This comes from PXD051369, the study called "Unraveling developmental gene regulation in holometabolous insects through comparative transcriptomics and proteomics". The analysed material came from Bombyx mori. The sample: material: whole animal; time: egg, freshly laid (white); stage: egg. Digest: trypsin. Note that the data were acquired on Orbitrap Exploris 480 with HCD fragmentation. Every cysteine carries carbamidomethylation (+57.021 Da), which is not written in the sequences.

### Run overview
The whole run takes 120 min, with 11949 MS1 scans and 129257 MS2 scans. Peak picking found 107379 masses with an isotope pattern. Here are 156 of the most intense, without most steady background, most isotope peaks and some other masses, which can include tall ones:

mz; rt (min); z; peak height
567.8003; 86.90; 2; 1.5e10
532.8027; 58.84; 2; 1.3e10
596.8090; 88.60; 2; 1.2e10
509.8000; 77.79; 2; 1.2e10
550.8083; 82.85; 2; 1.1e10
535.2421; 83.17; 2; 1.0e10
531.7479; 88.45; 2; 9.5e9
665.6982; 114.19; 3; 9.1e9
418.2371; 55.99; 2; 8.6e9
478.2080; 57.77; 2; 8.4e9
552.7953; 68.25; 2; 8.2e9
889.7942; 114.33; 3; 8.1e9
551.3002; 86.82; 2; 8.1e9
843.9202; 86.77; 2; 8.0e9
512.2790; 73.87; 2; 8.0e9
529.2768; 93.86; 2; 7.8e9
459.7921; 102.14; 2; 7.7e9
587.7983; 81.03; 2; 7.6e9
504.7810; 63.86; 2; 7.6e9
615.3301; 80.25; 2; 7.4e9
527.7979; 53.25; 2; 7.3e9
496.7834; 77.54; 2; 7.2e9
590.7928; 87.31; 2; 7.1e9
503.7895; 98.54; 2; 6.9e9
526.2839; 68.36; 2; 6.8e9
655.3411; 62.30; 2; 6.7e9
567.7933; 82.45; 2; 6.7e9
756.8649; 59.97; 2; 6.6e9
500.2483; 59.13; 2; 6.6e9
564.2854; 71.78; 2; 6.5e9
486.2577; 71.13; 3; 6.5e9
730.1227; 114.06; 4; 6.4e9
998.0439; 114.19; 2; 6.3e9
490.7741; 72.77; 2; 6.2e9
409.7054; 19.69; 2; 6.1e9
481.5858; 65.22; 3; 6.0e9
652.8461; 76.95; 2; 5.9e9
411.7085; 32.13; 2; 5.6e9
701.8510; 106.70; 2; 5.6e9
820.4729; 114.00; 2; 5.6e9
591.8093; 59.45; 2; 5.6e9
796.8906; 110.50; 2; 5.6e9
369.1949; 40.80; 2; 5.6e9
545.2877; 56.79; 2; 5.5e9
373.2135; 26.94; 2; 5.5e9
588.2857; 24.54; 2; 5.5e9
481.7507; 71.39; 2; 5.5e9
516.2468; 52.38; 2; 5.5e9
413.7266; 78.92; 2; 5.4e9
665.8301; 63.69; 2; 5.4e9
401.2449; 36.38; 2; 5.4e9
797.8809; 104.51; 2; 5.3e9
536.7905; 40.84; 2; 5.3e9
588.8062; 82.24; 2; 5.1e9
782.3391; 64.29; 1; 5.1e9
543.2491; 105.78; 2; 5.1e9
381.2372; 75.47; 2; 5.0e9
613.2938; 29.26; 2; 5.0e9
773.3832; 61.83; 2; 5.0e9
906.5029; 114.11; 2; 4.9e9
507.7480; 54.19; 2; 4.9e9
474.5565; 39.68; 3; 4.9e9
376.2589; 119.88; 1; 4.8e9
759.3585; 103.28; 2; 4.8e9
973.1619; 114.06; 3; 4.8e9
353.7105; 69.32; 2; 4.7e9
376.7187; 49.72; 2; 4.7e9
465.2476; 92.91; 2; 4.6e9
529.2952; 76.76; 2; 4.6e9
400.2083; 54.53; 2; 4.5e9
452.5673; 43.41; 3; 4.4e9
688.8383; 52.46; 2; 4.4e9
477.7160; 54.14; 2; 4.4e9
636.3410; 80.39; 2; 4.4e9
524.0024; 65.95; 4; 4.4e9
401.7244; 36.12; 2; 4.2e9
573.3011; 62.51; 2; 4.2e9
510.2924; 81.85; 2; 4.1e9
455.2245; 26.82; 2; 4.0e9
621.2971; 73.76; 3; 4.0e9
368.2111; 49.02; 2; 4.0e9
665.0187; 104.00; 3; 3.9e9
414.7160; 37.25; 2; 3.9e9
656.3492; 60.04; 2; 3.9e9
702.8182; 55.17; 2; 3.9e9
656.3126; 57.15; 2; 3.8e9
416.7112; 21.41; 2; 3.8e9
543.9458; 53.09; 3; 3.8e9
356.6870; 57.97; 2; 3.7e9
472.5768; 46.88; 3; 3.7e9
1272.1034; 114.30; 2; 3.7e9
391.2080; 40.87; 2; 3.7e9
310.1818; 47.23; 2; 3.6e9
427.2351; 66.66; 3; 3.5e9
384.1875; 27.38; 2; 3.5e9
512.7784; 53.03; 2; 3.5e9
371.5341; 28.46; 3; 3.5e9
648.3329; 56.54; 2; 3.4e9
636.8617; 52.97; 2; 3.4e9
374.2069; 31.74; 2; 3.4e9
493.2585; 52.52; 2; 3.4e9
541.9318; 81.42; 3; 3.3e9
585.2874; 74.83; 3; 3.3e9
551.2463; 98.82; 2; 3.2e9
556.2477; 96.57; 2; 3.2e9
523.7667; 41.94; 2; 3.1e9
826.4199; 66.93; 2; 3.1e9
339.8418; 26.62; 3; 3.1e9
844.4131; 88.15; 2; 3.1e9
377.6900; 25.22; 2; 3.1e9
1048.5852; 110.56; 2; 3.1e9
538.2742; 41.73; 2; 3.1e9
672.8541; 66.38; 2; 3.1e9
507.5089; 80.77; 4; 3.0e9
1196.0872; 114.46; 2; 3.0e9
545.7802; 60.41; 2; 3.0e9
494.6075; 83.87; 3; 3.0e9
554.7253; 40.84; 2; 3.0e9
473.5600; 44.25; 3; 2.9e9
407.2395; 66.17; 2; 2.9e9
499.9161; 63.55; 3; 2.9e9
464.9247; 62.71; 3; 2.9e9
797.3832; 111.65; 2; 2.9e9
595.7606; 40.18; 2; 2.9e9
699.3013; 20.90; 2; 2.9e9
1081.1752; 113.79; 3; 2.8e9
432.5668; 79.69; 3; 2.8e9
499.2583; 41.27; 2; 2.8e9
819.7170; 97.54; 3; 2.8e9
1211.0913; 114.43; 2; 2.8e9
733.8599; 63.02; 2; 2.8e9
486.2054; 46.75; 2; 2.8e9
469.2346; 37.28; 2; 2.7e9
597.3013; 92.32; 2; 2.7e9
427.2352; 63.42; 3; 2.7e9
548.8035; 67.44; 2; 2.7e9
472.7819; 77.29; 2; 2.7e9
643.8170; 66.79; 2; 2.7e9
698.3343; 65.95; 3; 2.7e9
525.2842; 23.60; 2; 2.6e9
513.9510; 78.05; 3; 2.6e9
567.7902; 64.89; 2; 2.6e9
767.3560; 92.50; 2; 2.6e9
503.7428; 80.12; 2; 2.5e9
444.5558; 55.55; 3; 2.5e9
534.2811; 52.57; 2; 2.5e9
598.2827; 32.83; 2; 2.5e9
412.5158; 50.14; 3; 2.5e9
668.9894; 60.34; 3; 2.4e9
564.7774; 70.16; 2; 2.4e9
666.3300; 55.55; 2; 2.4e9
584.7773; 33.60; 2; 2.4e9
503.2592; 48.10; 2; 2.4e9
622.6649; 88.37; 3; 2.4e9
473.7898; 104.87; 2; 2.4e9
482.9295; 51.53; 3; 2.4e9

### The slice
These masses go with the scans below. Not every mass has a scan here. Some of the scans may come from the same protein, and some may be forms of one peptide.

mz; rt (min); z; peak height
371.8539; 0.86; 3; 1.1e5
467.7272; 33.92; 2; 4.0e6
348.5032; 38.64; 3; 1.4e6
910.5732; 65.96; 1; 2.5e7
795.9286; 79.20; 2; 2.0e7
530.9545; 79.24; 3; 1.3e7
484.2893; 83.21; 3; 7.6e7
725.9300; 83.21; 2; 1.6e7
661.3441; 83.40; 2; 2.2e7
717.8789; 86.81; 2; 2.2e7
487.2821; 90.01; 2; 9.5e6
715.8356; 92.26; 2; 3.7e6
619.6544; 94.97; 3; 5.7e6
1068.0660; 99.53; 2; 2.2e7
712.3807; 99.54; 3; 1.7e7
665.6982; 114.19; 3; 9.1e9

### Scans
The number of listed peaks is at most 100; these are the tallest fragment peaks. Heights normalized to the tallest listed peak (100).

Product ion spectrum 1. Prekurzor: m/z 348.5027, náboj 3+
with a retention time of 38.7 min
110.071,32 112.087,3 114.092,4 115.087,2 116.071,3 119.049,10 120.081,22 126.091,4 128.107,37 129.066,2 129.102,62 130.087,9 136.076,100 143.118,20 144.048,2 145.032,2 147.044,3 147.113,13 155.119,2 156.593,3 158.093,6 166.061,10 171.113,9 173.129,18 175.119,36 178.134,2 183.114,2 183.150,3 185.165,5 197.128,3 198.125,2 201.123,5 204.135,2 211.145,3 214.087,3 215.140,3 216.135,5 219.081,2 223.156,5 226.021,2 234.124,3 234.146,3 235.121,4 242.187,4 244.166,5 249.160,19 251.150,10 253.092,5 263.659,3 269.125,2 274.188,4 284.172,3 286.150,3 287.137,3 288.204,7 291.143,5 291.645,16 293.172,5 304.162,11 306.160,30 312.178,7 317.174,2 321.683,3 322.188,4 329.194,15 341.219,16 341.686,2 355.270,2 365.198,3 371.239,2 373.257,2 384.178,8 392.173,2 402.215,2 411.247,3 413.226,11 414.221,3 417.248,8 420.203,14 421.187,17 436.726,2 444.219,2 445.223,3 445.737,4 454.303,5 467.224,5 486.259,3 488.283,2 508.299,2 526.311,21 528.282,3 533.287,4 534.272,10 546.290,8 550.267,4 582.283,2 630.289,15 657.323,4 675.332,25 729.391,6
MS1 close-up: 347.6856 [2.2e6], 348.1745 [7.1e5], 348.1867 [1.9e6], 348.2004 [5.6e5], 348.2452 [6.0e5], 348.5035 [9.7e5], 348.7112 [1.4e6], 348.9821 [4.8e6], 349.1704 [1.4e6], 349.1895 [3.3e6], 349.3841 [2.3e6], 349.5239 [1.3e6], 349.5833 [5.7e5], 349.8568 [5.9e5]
Ranking:
  YLHYYER (0.90)
From: RBR-type E3 ubiquitin transferase (101745249, A0A8R2LU19)
Peaks accounted for: 110.071 immonium H | 112.087 immonium R-NH3 | 136.076 immonium Y | 158.093 y1-NH3 | 175.119 y1 | 249.160 a2 | 286.150 y2-H2O | 287.137 y2-NH3 | 304.162 y2 | 384.178 y5++ | 467.224 y3 | 630.289 y4

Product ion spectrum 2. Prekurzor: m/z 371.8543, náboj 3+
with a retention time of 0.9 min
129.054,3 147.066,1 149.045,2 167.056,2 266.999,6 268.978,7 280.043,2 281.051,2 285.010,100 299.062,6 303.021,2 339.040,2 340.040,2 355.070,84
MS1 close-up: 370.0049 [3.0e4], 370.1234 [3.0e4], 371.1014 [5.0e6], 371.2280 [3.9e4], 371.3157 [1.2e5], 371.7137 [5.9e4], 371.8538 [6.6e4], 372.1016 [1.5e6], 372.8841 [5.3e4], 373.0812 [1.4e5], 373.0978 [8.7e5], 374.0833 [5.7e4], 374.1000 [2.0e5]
Ranking: unidentified

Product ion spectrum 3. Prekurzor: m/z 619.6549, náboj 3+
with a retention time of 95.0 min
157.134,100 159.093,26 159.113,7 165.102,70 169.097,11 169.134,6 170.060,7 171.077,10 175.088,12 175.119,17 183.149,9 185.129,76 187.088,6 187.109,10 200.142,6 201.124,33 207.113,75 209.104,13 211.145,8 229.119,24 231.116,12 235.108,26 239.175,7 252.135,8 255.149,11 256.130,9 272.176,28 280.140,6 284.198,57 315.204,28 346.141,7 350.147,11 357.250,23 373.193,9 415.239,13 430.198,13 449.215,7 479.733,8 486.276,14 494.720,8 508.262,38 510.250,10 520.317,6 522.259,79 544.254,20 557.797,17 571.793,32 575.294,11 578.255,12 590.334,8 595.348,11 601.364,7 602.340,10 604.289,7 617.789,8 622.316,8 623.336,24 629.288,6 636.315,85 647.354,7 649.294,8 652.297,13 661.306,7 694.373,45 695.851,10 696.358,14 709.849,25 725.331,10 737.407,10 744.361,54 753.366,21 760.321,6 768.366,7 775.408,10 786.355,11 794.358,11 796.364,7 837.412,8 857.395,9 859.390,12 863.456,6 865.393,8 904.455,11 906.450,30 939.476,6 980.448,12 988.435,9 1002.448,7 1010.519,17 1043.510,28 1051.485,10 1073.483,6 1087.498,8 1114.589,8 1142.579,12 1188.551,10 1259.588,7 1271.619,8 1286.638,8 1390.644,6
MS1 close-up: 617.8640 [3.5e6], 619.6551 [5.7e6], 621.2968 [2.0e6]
Ranking: none found

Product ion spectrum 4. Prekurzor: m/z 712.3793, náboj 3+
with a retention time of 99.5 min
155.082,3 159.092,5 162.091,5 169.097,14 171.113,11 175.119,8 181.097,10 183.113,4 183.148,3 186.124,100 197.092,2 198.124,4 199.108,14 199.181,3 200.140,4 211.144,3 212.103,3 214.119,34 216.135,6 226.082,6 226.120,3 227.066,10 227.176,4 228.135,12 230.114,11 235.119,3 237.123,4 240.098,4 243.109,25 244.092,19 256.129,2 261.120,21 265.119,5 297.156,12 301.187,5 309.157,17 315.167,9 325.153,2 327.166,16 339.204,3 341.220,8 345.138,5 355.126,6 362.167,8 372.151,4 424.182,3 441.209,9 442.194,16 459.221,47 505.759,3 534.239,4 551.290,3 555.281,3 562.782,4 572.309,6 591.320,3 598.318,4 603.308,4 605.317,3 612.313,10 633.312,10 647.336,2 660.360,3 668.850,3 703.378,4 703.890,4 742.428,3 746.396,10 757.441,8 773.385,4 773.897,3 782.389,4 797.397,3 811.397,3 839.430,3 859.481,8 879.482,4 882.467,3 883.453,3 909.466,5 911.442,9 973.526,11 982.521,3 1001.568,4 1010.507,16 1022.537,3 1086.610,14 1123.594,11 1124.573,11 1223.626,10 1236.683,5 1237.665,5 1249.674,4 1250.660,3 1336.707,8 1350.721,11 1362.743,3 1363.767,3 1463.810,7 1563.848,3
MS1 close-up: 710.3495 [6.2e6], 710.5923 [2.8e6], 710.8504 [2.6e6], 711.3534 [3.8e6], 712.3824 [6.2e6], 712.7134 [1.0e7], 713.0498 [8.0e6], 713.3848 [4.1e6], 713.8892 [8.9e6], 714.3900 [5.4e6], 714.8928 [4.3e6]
Ranking:
  NVTYLPHGQNVLLNLPTQN (0.99)
From: Prohibitin (692987, Q2F5J2)
Peaks accounted for: 171.113 int PT-CO | 181.097 int PT-H2O | 183.148 int LP-CO | 186.124 a2 | 197.092 b2-NH3 | 199.108 int PT | 199.181 int LL-CO | 200.140 int LN-CO | 211.144 int LP | 212.103 int TQ-H2O | 214.119 b2 | 227.176 int LL | 228.135 int LN | 230.114 int TQ | 235.119 int PH | 237.123 int TY-CO | 243.109 y2-H2O | 244.092 y2-NH3 | 261.120 y2 | 265.119 int TY | 297.156 b3-H2O | 309.157 int PTQ-H2O | 315.167 b3 | 327.166 int PTQ | 341.220 int LLN | 345.138 y3-NH3 | 362.167 y3 | 441.209 y4-H2O | 442.194 y4-NH3 | 459.221 y4 | 505.759 b9++ | 555.281 y5-NH3 | 562.782 b10++ | 572.309 y5 | 591.320 b5 | 603.308 b11-H2O++ | 612.313 b11++ | 633.312 int PHGQNV | 668.850 b12++ | 773.897 b14-NH3++ | 1010.507 b9 | 1223.626 b11 | 1336.707 b12 | 1563.848 b14

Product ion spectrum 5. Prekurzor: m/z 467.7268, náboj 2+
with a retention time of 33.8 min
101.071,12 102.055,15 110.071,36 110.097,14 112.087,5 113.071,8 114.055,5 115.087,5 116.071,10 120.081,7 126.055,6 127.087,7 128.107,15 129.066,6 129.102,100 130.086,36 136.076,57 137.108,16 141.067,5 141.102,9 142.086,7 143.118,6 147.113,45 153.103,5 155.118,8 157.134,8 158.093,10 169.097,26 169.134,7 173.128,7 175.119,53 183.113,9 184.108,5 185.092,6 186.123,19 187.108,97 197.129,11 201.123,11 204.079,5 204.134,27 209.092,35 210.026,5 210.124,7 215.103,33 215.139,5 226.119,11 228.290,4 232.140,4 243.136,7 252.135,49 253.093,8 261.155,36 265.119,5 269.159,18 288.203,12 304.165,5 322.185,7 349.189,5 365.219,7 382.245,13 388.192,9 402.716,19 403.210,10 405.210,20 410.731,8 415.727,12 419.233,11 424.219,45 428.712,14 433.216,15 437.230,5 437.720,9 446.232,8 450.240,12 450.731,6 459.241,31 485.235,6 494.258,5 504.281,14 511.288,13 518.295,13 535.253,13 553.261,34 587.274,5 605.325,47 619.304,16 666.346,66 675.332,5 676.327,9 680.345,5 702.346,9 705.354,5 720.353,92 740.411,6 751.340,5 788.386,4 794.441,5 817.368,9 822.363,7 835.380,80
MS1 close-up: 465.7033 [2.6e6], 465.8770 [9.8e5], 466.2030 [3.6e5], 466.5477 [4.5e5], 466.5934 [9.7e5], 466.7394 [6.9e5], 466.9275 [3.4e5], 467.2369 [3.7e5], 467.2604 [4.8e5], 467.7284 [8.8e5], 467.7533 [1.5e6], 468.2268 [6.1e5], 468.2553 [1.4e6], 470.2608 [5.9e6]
Ranking:
  VN(+0.98)DSLTER (0.99)
From: Prohibitin (692987, Q2F5J2)
Peaks accounted for: 102.055 immonium E | 112.087 immonium R-NH3 | 158.093 y1-NH3 | 175.119 y1 | 187.108 a2 | 215.103 b2 | 304.165 y2 | 405.210 y3 | 518.295 y4 | 605.325 y5 | 702.346 y6-H2O | 720.353 y6 | 817.368 y7-H2O | 835.380 y7

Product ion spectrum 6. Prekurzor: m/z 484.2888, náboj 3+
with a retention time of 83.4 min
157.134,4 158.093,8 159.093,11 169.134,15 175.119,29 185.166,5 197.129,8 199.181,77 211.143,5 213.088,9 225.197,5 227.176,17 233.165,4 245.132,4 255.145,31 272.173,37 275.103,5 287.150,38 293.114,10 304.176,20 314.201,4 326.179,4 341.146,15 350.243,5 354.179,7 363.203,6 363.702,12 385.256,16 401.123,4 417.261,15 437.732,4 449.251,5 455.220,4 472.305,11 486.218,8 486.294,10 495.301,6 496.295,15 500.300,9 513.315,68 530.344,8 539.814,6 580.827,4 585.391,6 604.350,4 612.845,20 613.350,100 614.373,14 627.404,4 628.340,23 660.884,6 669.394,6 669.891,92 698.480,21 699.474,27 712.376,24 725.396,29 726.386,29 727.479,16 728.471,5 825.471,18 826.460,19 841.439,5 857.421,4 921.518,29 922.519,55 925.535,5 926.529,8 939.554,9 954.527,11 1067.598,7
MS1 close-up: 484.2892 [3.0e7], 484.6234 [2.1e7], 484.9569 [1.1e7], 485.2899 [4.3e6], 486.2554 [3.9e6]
Ranking:
  ILFRPVPDQLPR (0.99)
From: Prohibitin (692987, Q2F5J2)
Peaks accounted for: 158.093 y1-NH3 | 175.119 y1 | 199.181 a2 | 227.176 b2 | 255.145 y2-NH3 | 272.173 y2 | 314.201 b5++ | 341.146 int PDQ | 363.203 y6++ | 385.256 y3 | 417.261 int LFR | 495.301 y4-H2O | 496.295 y4-NH3 | 500.300 int FRPV | 513.315 y4 | 530.344 b4 | 612.845 y10++ | 627.404 b5 | 628.340 y5 | 660.884 y11-NH3++ | 669.394 y11++ | 725.396 y6 | 921.518 y8

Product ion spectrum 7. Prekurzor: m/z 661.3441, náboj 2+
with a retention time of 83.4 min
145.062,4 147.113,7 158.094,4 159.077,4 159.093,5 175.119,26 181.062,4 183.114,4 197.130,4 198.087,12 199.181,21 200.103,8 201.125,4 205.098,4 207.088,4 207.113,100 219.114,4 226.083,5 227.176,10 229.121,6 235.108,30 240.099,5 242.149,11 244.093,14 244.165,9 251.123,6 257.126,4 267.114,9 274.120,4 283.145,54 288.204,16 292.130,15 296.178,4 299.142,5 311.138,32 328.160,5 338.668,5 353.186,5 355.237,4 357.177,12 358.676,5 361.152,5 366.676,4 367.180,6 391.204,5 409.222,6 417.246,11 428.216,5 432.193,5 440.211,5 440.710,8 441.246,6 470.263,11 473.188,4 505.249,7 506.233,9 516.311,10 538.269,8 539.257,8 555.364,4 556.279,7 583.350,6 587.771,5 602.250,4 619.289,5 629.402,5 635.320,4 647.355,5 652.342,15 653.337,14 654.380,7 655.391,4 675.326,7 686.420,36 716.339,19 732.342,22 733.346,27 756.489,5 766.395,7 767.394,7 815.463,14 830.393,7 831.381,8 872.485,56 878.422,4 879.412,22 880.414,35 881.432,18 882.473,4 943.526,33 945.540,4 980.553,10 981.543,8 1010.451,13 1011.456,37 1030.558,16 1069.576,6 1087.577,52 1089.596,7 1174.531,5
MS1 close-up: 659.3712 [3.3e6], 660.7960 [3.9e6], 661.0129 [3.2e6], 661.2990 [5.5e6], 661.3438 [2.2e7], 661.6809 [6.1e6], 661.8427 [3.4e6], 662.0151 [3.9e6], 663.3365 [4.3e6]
Ranking:
  SFGSAGEGLVELR (0.99)
From: Prohibitin (692987, Q2F5J2)
Peaks accounted for: 158.094 y1-NH3 | 175.119 y1 | 207.113 a2 | 226.083 int GEG-H2O | 235.108 b2 | 244.093 int GEG | 274.120 b3-H2O | 288.204 y2 | 292.130 b3 | 357.177 int GEGL | 361.152 b4-H2O | 417.246 y3 | 432.193 b5-H2O | 516.311 y4 | 629.402 y5 | 652.342 precursor-H2O++ | 686.420 y6 | 815.463 y7 | 872.485 y8 | 943.526 y9 | 1030.558 y10 | 1087.577 y11
Probably co-isolated: ILQDIAQQLQNPNNM(+15.99)PK, 3+, precursor 661.01. Ions: 147.113 y1 | 227.176 b2 | 244.165 y2 | 355.237 b3 | 391.204 y3 | 470.263 b4 | 583.350 b5 | 619.289 y5 | 654.380 b6 | 716.339 y6

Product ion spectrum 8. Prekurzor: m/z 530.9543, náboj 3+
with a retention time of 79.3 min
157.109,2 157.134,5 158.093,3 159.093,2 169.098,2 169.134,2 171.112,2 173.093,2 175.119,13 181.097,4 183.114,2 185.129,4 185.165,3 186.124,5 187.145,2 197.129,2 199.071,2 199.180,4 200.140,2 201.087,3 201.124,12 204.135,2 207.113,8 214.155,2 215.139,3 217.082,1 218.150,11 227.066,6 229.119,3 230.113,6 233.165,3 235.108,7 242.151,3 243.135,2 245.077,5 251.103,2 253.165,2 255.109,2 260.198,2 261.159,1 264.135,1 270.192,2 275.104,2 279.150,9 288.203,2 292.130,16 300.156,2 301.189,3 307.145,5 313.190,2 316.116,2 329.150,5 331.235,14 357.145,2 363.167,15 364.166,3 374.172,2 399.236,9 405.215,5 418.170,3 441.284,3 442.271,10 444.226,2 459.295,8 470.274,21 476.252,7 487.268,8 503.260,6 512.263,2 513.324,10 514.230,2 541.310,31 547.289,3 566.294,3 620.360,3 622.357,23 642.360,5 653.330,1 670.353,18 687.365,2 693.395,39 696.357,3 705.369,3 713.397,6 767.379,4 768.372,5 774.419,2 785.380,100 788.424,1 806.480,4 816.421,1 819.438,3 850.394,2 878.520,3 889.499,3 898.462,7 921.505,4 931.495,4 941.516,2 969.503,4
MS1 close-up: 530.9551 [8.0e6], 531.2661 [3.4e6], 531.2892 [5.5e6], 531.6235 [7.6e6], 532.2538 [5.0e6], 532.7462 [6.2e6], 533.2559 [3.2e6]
Ranking:
  RIEAAEDIAYQLAK (0.99)
From: Prohibitin (692987, Q2F5J2)
Peaks accounted for: 157.134 int IA-CO | 173.093 int EA-CO | 185.129 int IA | 200.140 y2-H2O | 201.087 int EA | 201.124 y2-NH3 | 207.113 int AY-CO | 214.155 int QL-CO | 215.139 int IE-CO | 217.082 int ED-CO | 218.150 y2 | 227.066 int ED-H2O | 229.119 int DI | 235.108 int AY | 242.151 int QL | 243.135 int IE | 245.077 int ED | 253.165 b2-NH3 | 264.135 int YQ-CO | 270.192 b2 | 292.130 int YQ | 300.156 int DIA | 313.190 int QLA | 316.116 int AED | 331.235 y3 | 363.167 int AYQ | 399.236 b3 | 405.215 int YQL | 441.284 y4-H2O | 442.271 y4-NH3 | 459.295 y4 | 470.274 b4 | 476.252 b9-H2O++ | 541.310 b5 | 622.357 y5 | 642.360 a6 | 653.330 b6-NH3 | 670.353 b6 | 693.395 y6 | 785.380 b7 | 806.480 y7 | 898.462 b8 | 921.505 y8 | 969.503 b9

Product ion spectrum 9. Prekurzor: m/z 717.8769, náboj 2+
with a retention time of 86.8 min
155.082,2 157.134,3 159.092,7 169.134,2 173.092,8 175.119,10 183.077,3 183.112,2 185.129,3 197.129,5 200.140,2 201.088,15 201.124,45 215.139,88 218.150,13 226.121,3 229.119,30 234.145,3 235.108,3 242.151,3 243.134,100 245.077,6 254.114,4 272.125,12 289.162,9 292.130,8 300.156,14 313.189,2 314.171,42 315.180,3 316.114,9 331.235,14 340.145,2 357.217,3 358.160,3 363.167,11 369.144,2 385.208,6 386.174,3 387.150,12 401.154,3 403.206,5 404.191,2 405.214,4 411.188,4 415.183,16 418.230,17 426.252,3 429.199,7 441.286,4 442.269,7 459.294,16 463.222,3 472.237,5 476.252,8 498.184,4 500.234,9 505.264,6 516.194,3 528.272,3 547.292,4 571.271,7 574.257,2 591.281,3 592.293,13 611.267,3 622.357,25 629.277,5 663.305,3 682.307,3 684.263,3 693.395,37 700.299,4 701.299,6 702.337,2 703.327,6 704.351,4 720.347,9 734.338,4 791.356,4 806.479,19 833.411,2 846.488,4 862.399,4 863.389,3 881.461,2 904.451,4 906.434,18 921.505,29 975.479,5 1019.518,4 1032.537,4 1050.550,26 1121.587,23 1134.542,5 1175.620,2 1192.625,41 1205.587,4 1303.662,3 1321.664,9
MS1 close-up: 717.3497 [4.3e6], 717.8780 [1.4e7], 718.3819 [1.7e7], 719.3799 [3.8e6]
Compared with scan 8, the neutral mass is about 156.10 Da lighter. Shared peaks include scan 8's y2, y3, y4, y5, y6, y7 and y8. Moved by the same mass: that scan's b3 to 243.134 (b2 here), b4 to 314.171 (b3 here), b5 to 385.208 (b4 here), b7 to 629.277 (b6 here).
Ranking:
  IEAAEDIAYQLAK (0.99)
From: Prohibitin (692987, Q2F5J2)
Peaks accounted for: 157.134 int IA-CO | 173.092 int EA-CO | 183.077 int EA-H2O | 185.129 int IA | 200.140 y2-H2O | 201.088 int EA | 201.124 y2-NH3 | 215.139 a2 | 218.150 y2 | 235.108 int AY | 242.151 int QL | 243.134 b2 | 245.077 int ED | 254.114 int EAA-H2O | 272.125 int EAA | 292.130 int YQ | 313.189 int QLA | 314.171 b3 | 316.114 int AED | 331.235 y3 | 358.160 int EDI | 363.167 int AYQ | 385.208 b4 | 387.150 int AAED | 405.214 int YQL | 429.199 int AEDI | 441.286 y4-H2O | 442.269 y4-NH3 | 459.294 y4 | 463.222 int DIAY | 476.252 int IAYQ | 611.267 b6-H2O | 622.357 y5 | 629.277 b6 | 693.395 y6 | 806.479 y7 | 921.505 y8 | 1032.537 y9-H2O | 1050.550 y9 | 1121.587 y10 | 1192.625 y11 | 1303.662 y12-H2O | 1321.664 y12
Probably co-isolated: DLADIWQSSPSSK, 2+, precursor 717.35. Ions: 229.119 b2 | 234.145 y2 | 300.156 b3 | 415.183 b4 | 418.230 y4 | 505.264 y5 | 592.293 y6 | 906.434 y8 | 1019.518 y9 | 1134.542 y10 | 1205.587 y11

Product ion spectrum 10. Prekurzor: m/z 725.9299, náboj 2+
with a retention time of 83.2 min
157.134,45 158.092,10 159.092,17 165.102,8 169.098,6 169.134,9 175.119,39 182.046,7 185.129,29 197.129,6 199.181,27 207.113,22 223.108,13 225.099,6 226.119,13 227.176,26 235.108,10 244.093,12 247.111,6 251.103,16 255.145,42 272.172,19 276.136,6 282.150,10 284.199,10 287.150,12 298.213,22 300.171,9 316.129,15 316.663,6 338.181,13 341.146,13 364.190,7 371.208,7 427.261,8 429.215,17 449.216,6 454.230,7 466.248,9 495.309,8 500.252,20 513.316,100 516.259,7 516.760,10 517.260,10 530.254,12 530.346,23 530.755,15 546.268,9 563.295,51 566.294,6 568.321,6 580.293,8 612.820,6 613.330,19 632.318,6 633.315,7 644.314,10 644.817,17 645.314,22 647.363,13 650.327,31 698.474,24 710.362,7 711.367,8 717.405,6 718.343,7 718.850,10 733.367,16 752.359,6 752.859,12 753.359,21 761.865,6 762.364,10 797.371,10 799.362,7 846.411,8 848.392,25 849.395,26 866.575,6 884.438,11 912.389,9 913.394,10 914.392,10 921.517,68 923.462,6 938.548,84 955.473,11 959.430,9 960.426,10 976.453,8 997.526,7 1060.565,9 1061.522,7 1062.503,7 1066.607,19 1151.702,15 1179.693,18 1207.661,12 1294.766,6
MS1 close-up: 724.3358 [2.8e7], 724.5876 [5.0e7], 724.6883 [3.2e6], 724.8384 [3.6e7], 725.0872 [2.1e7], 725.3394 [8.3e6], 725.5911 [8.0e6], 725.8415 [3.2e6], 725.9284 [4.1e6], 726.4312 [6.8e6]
Same neutral mass as scan 6, in a different charge state and at about the same time. Recurring here: that scan's b2, b4, y1, y2, y4 and y8.
Ranking:
  ILFRPVPDQLPR (0.99)
From: Prohibitin (692987, Q2F5J2)
Peaks accounted for: 158.092 y1-NH3 | 175.119 y1 | 199.181 a2 | 227.176 b2 | 255.145 y2-NH3 | 272.172 y2 | 341.146 int PDQ | 454.230 int PDQL | 513.316 y4 | 530.346 b4 | 921.517 y8 | 938.548 b8 | 1066.607 b9 | 1151.702 a10 | 1179.693 b10 | 1207.661 y10-NH3
Probably co-isolated: AIVM(+15.99)AHAPDHVEFSVSFQDM(+15.99)SPQYR, 4+, precursor 724.34. Ions: 185.129 b2 | 284.199 b3 | 338.181 y2 | 563.295 y4 | 650.327 y5 | 912.389 y7

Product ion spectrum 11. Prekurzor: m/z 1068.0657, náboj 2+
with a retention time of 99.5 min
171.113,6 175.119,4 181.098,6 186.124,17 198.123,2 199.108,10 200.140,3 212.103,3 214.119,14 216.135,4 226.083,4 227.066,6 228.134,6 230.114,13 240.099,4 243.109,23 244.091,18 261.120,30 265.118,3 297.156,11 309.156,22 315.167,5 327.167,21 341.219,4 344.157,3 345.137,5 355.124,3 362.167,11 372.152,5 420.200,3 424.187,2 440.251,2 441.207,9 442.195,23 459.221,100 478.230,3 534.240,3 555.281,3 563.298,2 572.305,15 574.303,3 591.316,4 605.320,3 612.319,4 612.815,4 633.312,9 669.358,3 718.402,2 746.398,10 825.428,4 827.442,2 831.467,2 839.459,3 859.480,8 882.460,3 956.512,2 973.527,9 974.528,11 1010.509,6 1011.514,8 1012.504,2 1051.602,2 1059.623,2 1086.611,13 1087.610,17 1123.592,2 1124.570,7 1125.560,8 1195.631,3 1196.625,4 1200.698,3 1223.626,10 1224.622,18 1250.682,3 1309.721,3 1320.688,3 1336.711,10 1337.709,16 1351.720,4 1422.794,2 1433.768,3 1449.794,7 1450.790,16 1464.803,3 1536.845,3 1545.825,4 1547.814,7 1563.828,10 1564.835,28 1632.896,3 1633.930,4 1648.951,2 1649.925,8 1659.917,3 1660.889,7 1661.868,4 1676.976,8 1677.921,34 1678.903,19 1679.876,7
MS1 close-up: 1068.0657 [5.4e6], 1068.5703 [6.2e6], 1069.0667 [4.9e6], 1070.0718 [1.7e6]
Same neutral mass as scan 4, in a different charge state and at about the same time. The peaks in common include scan 4's b11, b11++, b12, b14, y2, y3, y4 and y5.
Ranking:
  NVTYLPHGQNVLLNLPTQN (0.99)
From: Prohibitin (692987, Q2F5J2)
Peaks accounted for: 171.113 int PT-CO | 181.098 int PT-H2O | 186.124 a2 | 199.108 int PT | 200.140 int LN-CO | 212.103 int TQ-H2O | 214.119 b2 | 228.134 int LN | 230.114 int TQ | 243.109 y2-H2O | 244.091 y2-NH3 | 261.120 y2 | 265.118 int TY | 297.156 b3-H2O | 309.156 int PTQ-H2O | 315.167 b3 | 327.167 int PTQ | 341.219 int LLN | 344.157 y3-H2O | 345.137 y3-NH3 | 362.167 y3 | 420.200 int PHGQ | 440.251 int LPTQ | 441.207 y4-H2O | 442.195 y4-NH3 | 459.221 y4 | 478.230 b4 | 534.240 int PHGQN | 555.281 y5-NH3 | 572.305 y5 | 591.316 b5 | 612.319 b11++ | 612.815 b11++ M+1 | 633.312 int PHGQNV | 825.428 b7 | 882.460 b8 | 1010.509 b9 | 1011.514 b9 M+1 | 1124.570 b10 | 1195.631 a11 | 1196.625 a11 M+1 | 1223.626 b11 | 1336.711 b12 | 1449.794 b13 | 1545.825 b14-H2O | 1563.828 b14 | 1659.917 b15-NH3

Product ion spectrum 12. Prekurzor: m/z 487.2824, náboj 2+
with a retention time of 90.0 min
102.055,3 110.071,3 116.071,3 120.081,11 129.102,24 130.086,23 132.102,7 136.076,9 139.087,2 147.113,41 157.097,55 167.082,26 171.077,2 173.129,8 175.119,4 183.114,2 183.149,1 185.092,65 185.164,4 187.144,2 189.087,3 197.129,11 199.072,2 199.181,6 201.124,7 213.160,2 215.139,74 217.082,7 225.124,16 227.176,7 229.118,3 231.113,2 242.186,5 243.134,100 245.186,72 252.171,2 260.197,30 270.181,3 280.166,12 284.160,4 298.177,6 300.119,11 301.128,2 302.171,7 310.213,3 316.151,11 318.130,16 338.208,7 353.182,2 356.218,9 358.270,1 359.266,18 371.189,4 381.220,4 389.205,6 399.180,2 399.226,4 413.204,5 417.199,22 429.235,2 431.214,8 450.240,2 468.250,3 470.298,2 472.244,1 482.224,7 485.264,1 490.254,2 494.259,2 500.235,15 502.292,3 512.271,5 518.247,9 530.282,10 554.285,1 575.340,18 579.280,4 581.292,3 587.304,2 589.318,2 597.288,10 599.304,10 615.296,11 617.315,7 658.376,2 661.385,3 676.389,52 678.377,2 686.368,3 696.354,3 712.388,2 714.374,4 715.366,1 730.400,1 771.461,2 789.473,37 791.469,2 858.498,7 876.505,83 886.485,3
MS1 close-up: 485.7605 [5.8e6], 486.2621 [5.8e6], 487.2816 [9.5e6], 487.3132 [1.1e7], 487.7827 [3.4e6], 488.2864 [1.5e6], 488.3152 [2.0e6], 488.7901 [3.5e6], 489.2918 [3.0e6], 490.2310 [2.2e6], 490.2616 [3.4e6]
Ranking:
  PSITSEVLK (0.99)
From: Prohibitin (692987, Q2F5J2)
Peaks accounted for: 102.055 immonium E | 129.102 y1-H2O | 130.086 y1-NH3 | 147.113 y1 | 157.097 a2 | 167.082 b2-H2O | 171.077 int TS-H2O | 173.129 int SI-CO | 183.114 int SI-H2O | 185.092 b2 | 185.164 int VL-CO | 187.144 int IT-CO | 189.087 int TS | 197.129 int IT-H2O | 199.072 int SE-H2O | 201.124 int SI | 213.160 int VL | 215.139 int IT | 217.082 int SE | 229.118 int EV | 242.186 y2-H2O | 260.197 y2 | 270.181 a3 | 280.166 b3-H2O | 284.160 int SIT-H2O | 298.177 b3 | 300.119 int TSE-H2O | 302.171 int SIT | 316.151 int SEV | 318.130 int TSE | 359.266 y3 | 389.205 int SITS | 399.226 b4 | 417.199 int TSEV | 429.235 int SEVL | 431.214 int ITSE | 468.250 b5-H2O | 470.298 y4-H2O | 575.340 y5 | 587.304 a6 | 597.288 b6-H2O | 615.296 b6 | 658.376 y6-H2O | 676.389 y6 | 686.368 a7 | 696.354 b7-H2O | 714.374 b7 | 771.461 y7-H2O | 789.473 y7 | 858.498 y8-H2O | 876.505 y8

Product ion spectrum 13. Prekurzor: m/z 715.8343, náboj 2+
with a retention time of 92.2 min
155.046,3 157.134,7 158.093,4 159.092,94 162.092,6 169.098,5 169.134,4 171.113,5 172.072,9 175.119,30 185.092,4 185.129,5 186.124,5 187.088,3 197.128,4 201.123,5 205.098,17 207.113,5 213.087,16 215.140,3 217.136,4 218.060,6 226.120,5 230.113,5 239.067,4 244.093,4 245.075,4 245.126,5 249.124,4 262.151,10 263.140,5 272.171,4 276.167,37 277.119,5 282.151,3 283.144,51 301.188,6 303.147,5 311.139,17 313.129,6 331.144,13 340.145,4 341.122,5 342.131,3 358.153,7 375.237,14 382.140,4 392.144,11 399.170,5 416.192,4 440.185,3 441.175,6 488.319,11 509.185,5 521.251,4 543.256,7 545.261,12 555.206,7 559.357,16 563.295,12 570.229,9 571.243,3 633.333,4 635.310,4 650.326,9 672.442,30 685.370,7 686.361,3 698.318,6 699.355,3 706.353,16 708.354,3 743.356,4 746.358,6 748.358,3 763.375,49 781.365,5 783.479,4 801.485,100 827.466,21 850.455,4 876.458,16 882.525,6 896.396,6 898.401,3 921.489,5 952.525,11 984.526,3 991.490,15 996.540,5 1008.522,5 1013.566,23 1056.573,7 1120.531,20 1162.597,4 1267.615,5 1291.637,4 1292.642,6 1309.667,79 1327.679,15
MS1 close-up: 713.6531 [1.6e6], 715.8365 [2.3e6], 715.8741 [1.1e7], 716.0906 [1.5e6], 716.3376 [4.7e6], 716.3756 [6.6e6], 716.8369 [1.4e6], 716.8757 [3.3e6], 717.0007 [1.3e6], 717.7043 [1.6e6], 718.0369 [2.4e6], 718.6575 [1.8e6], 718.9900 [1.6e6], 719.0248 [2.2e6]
Ranking:
  YFEDIGPFADTR (0.99)
From: J domain-containing protein (A0A8R2C873)
Peaks accounted for: 158.093 y1-NH3 | 175.119 y1 | 276.167 y2 | 283.144 a2 | 311.139 b2 | 392.144 int FED | 440.185 b3 | 555.206 b4 | 706.353 y6 | 763.375 y7 | 876.458 y8 | 991.490 y9 | 1120.531 y10
Probably co-isolated: AIVMAHAPDHVEFSVSFQDMSPQYR, 4+, precursor 716.34. Ions: 185.129 b2 | 563.295 y4 | 650.326 y5 | 781.365 y6 | 896.396 y7

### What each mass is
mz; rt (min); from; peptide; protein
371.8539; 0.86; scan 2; not assigned; -
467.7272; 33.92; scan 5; VN(+0.98)DSLTER; Prohibitin (Q2F5J2)
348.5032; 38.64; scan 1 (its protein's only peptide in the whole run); YLHYYER; RBR-type E3 ubiquitin transferase (A0A8R2LU19) (rests on one peptide)
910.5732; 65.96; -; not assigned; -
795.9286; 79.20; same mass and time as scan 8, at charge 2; RIEAAEDIAYQLAK; Prohibitin (Q2F5J2)
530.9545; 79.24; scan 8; RIEAAEDIAYQLAK; Prohibitin (Q2F5J2)
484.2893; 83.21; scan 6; ILFRPVPDQLPR; Prohibitin (Q2F5J2)
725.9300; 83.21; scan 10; ILFRPVPDQLPR; Prohibitin (Q2F5J2)
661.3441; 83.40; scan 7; SFGSAGEGLVELR; Prohibitin (Q2F5J2)
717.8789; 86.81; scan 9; IEAAEDIAYQLAK; Prohibitin (Q2F5J2)
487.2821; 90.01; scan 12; PSITSEVLK; Prohibitin (Q2F5J2)
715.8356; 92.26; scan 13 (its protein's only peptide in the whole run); YFEDIGPFADTR; J domain-containing protein (A0A8R2C873) (rests on one peptide)
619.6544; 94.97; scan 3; not assigned; -
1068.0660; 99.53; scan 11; NVTYLPHGQNVLLNLPTQN; Prohibitin (Q2F5J2)
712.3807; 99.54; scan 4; NVTYLPHGQNVLLNLPTQN; Prohibitin (Q2F5J2)
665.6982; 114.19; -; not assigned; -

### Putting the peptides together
- Scans 4, 5, 6, 7, 8, 9, 10, 11 and 12: 7 peptides of Prohibitin (692987, Q2F5J2). These scans cover residues 94-105, 120-128, 150-157, 227-253 and 256-274 of its 274 residues.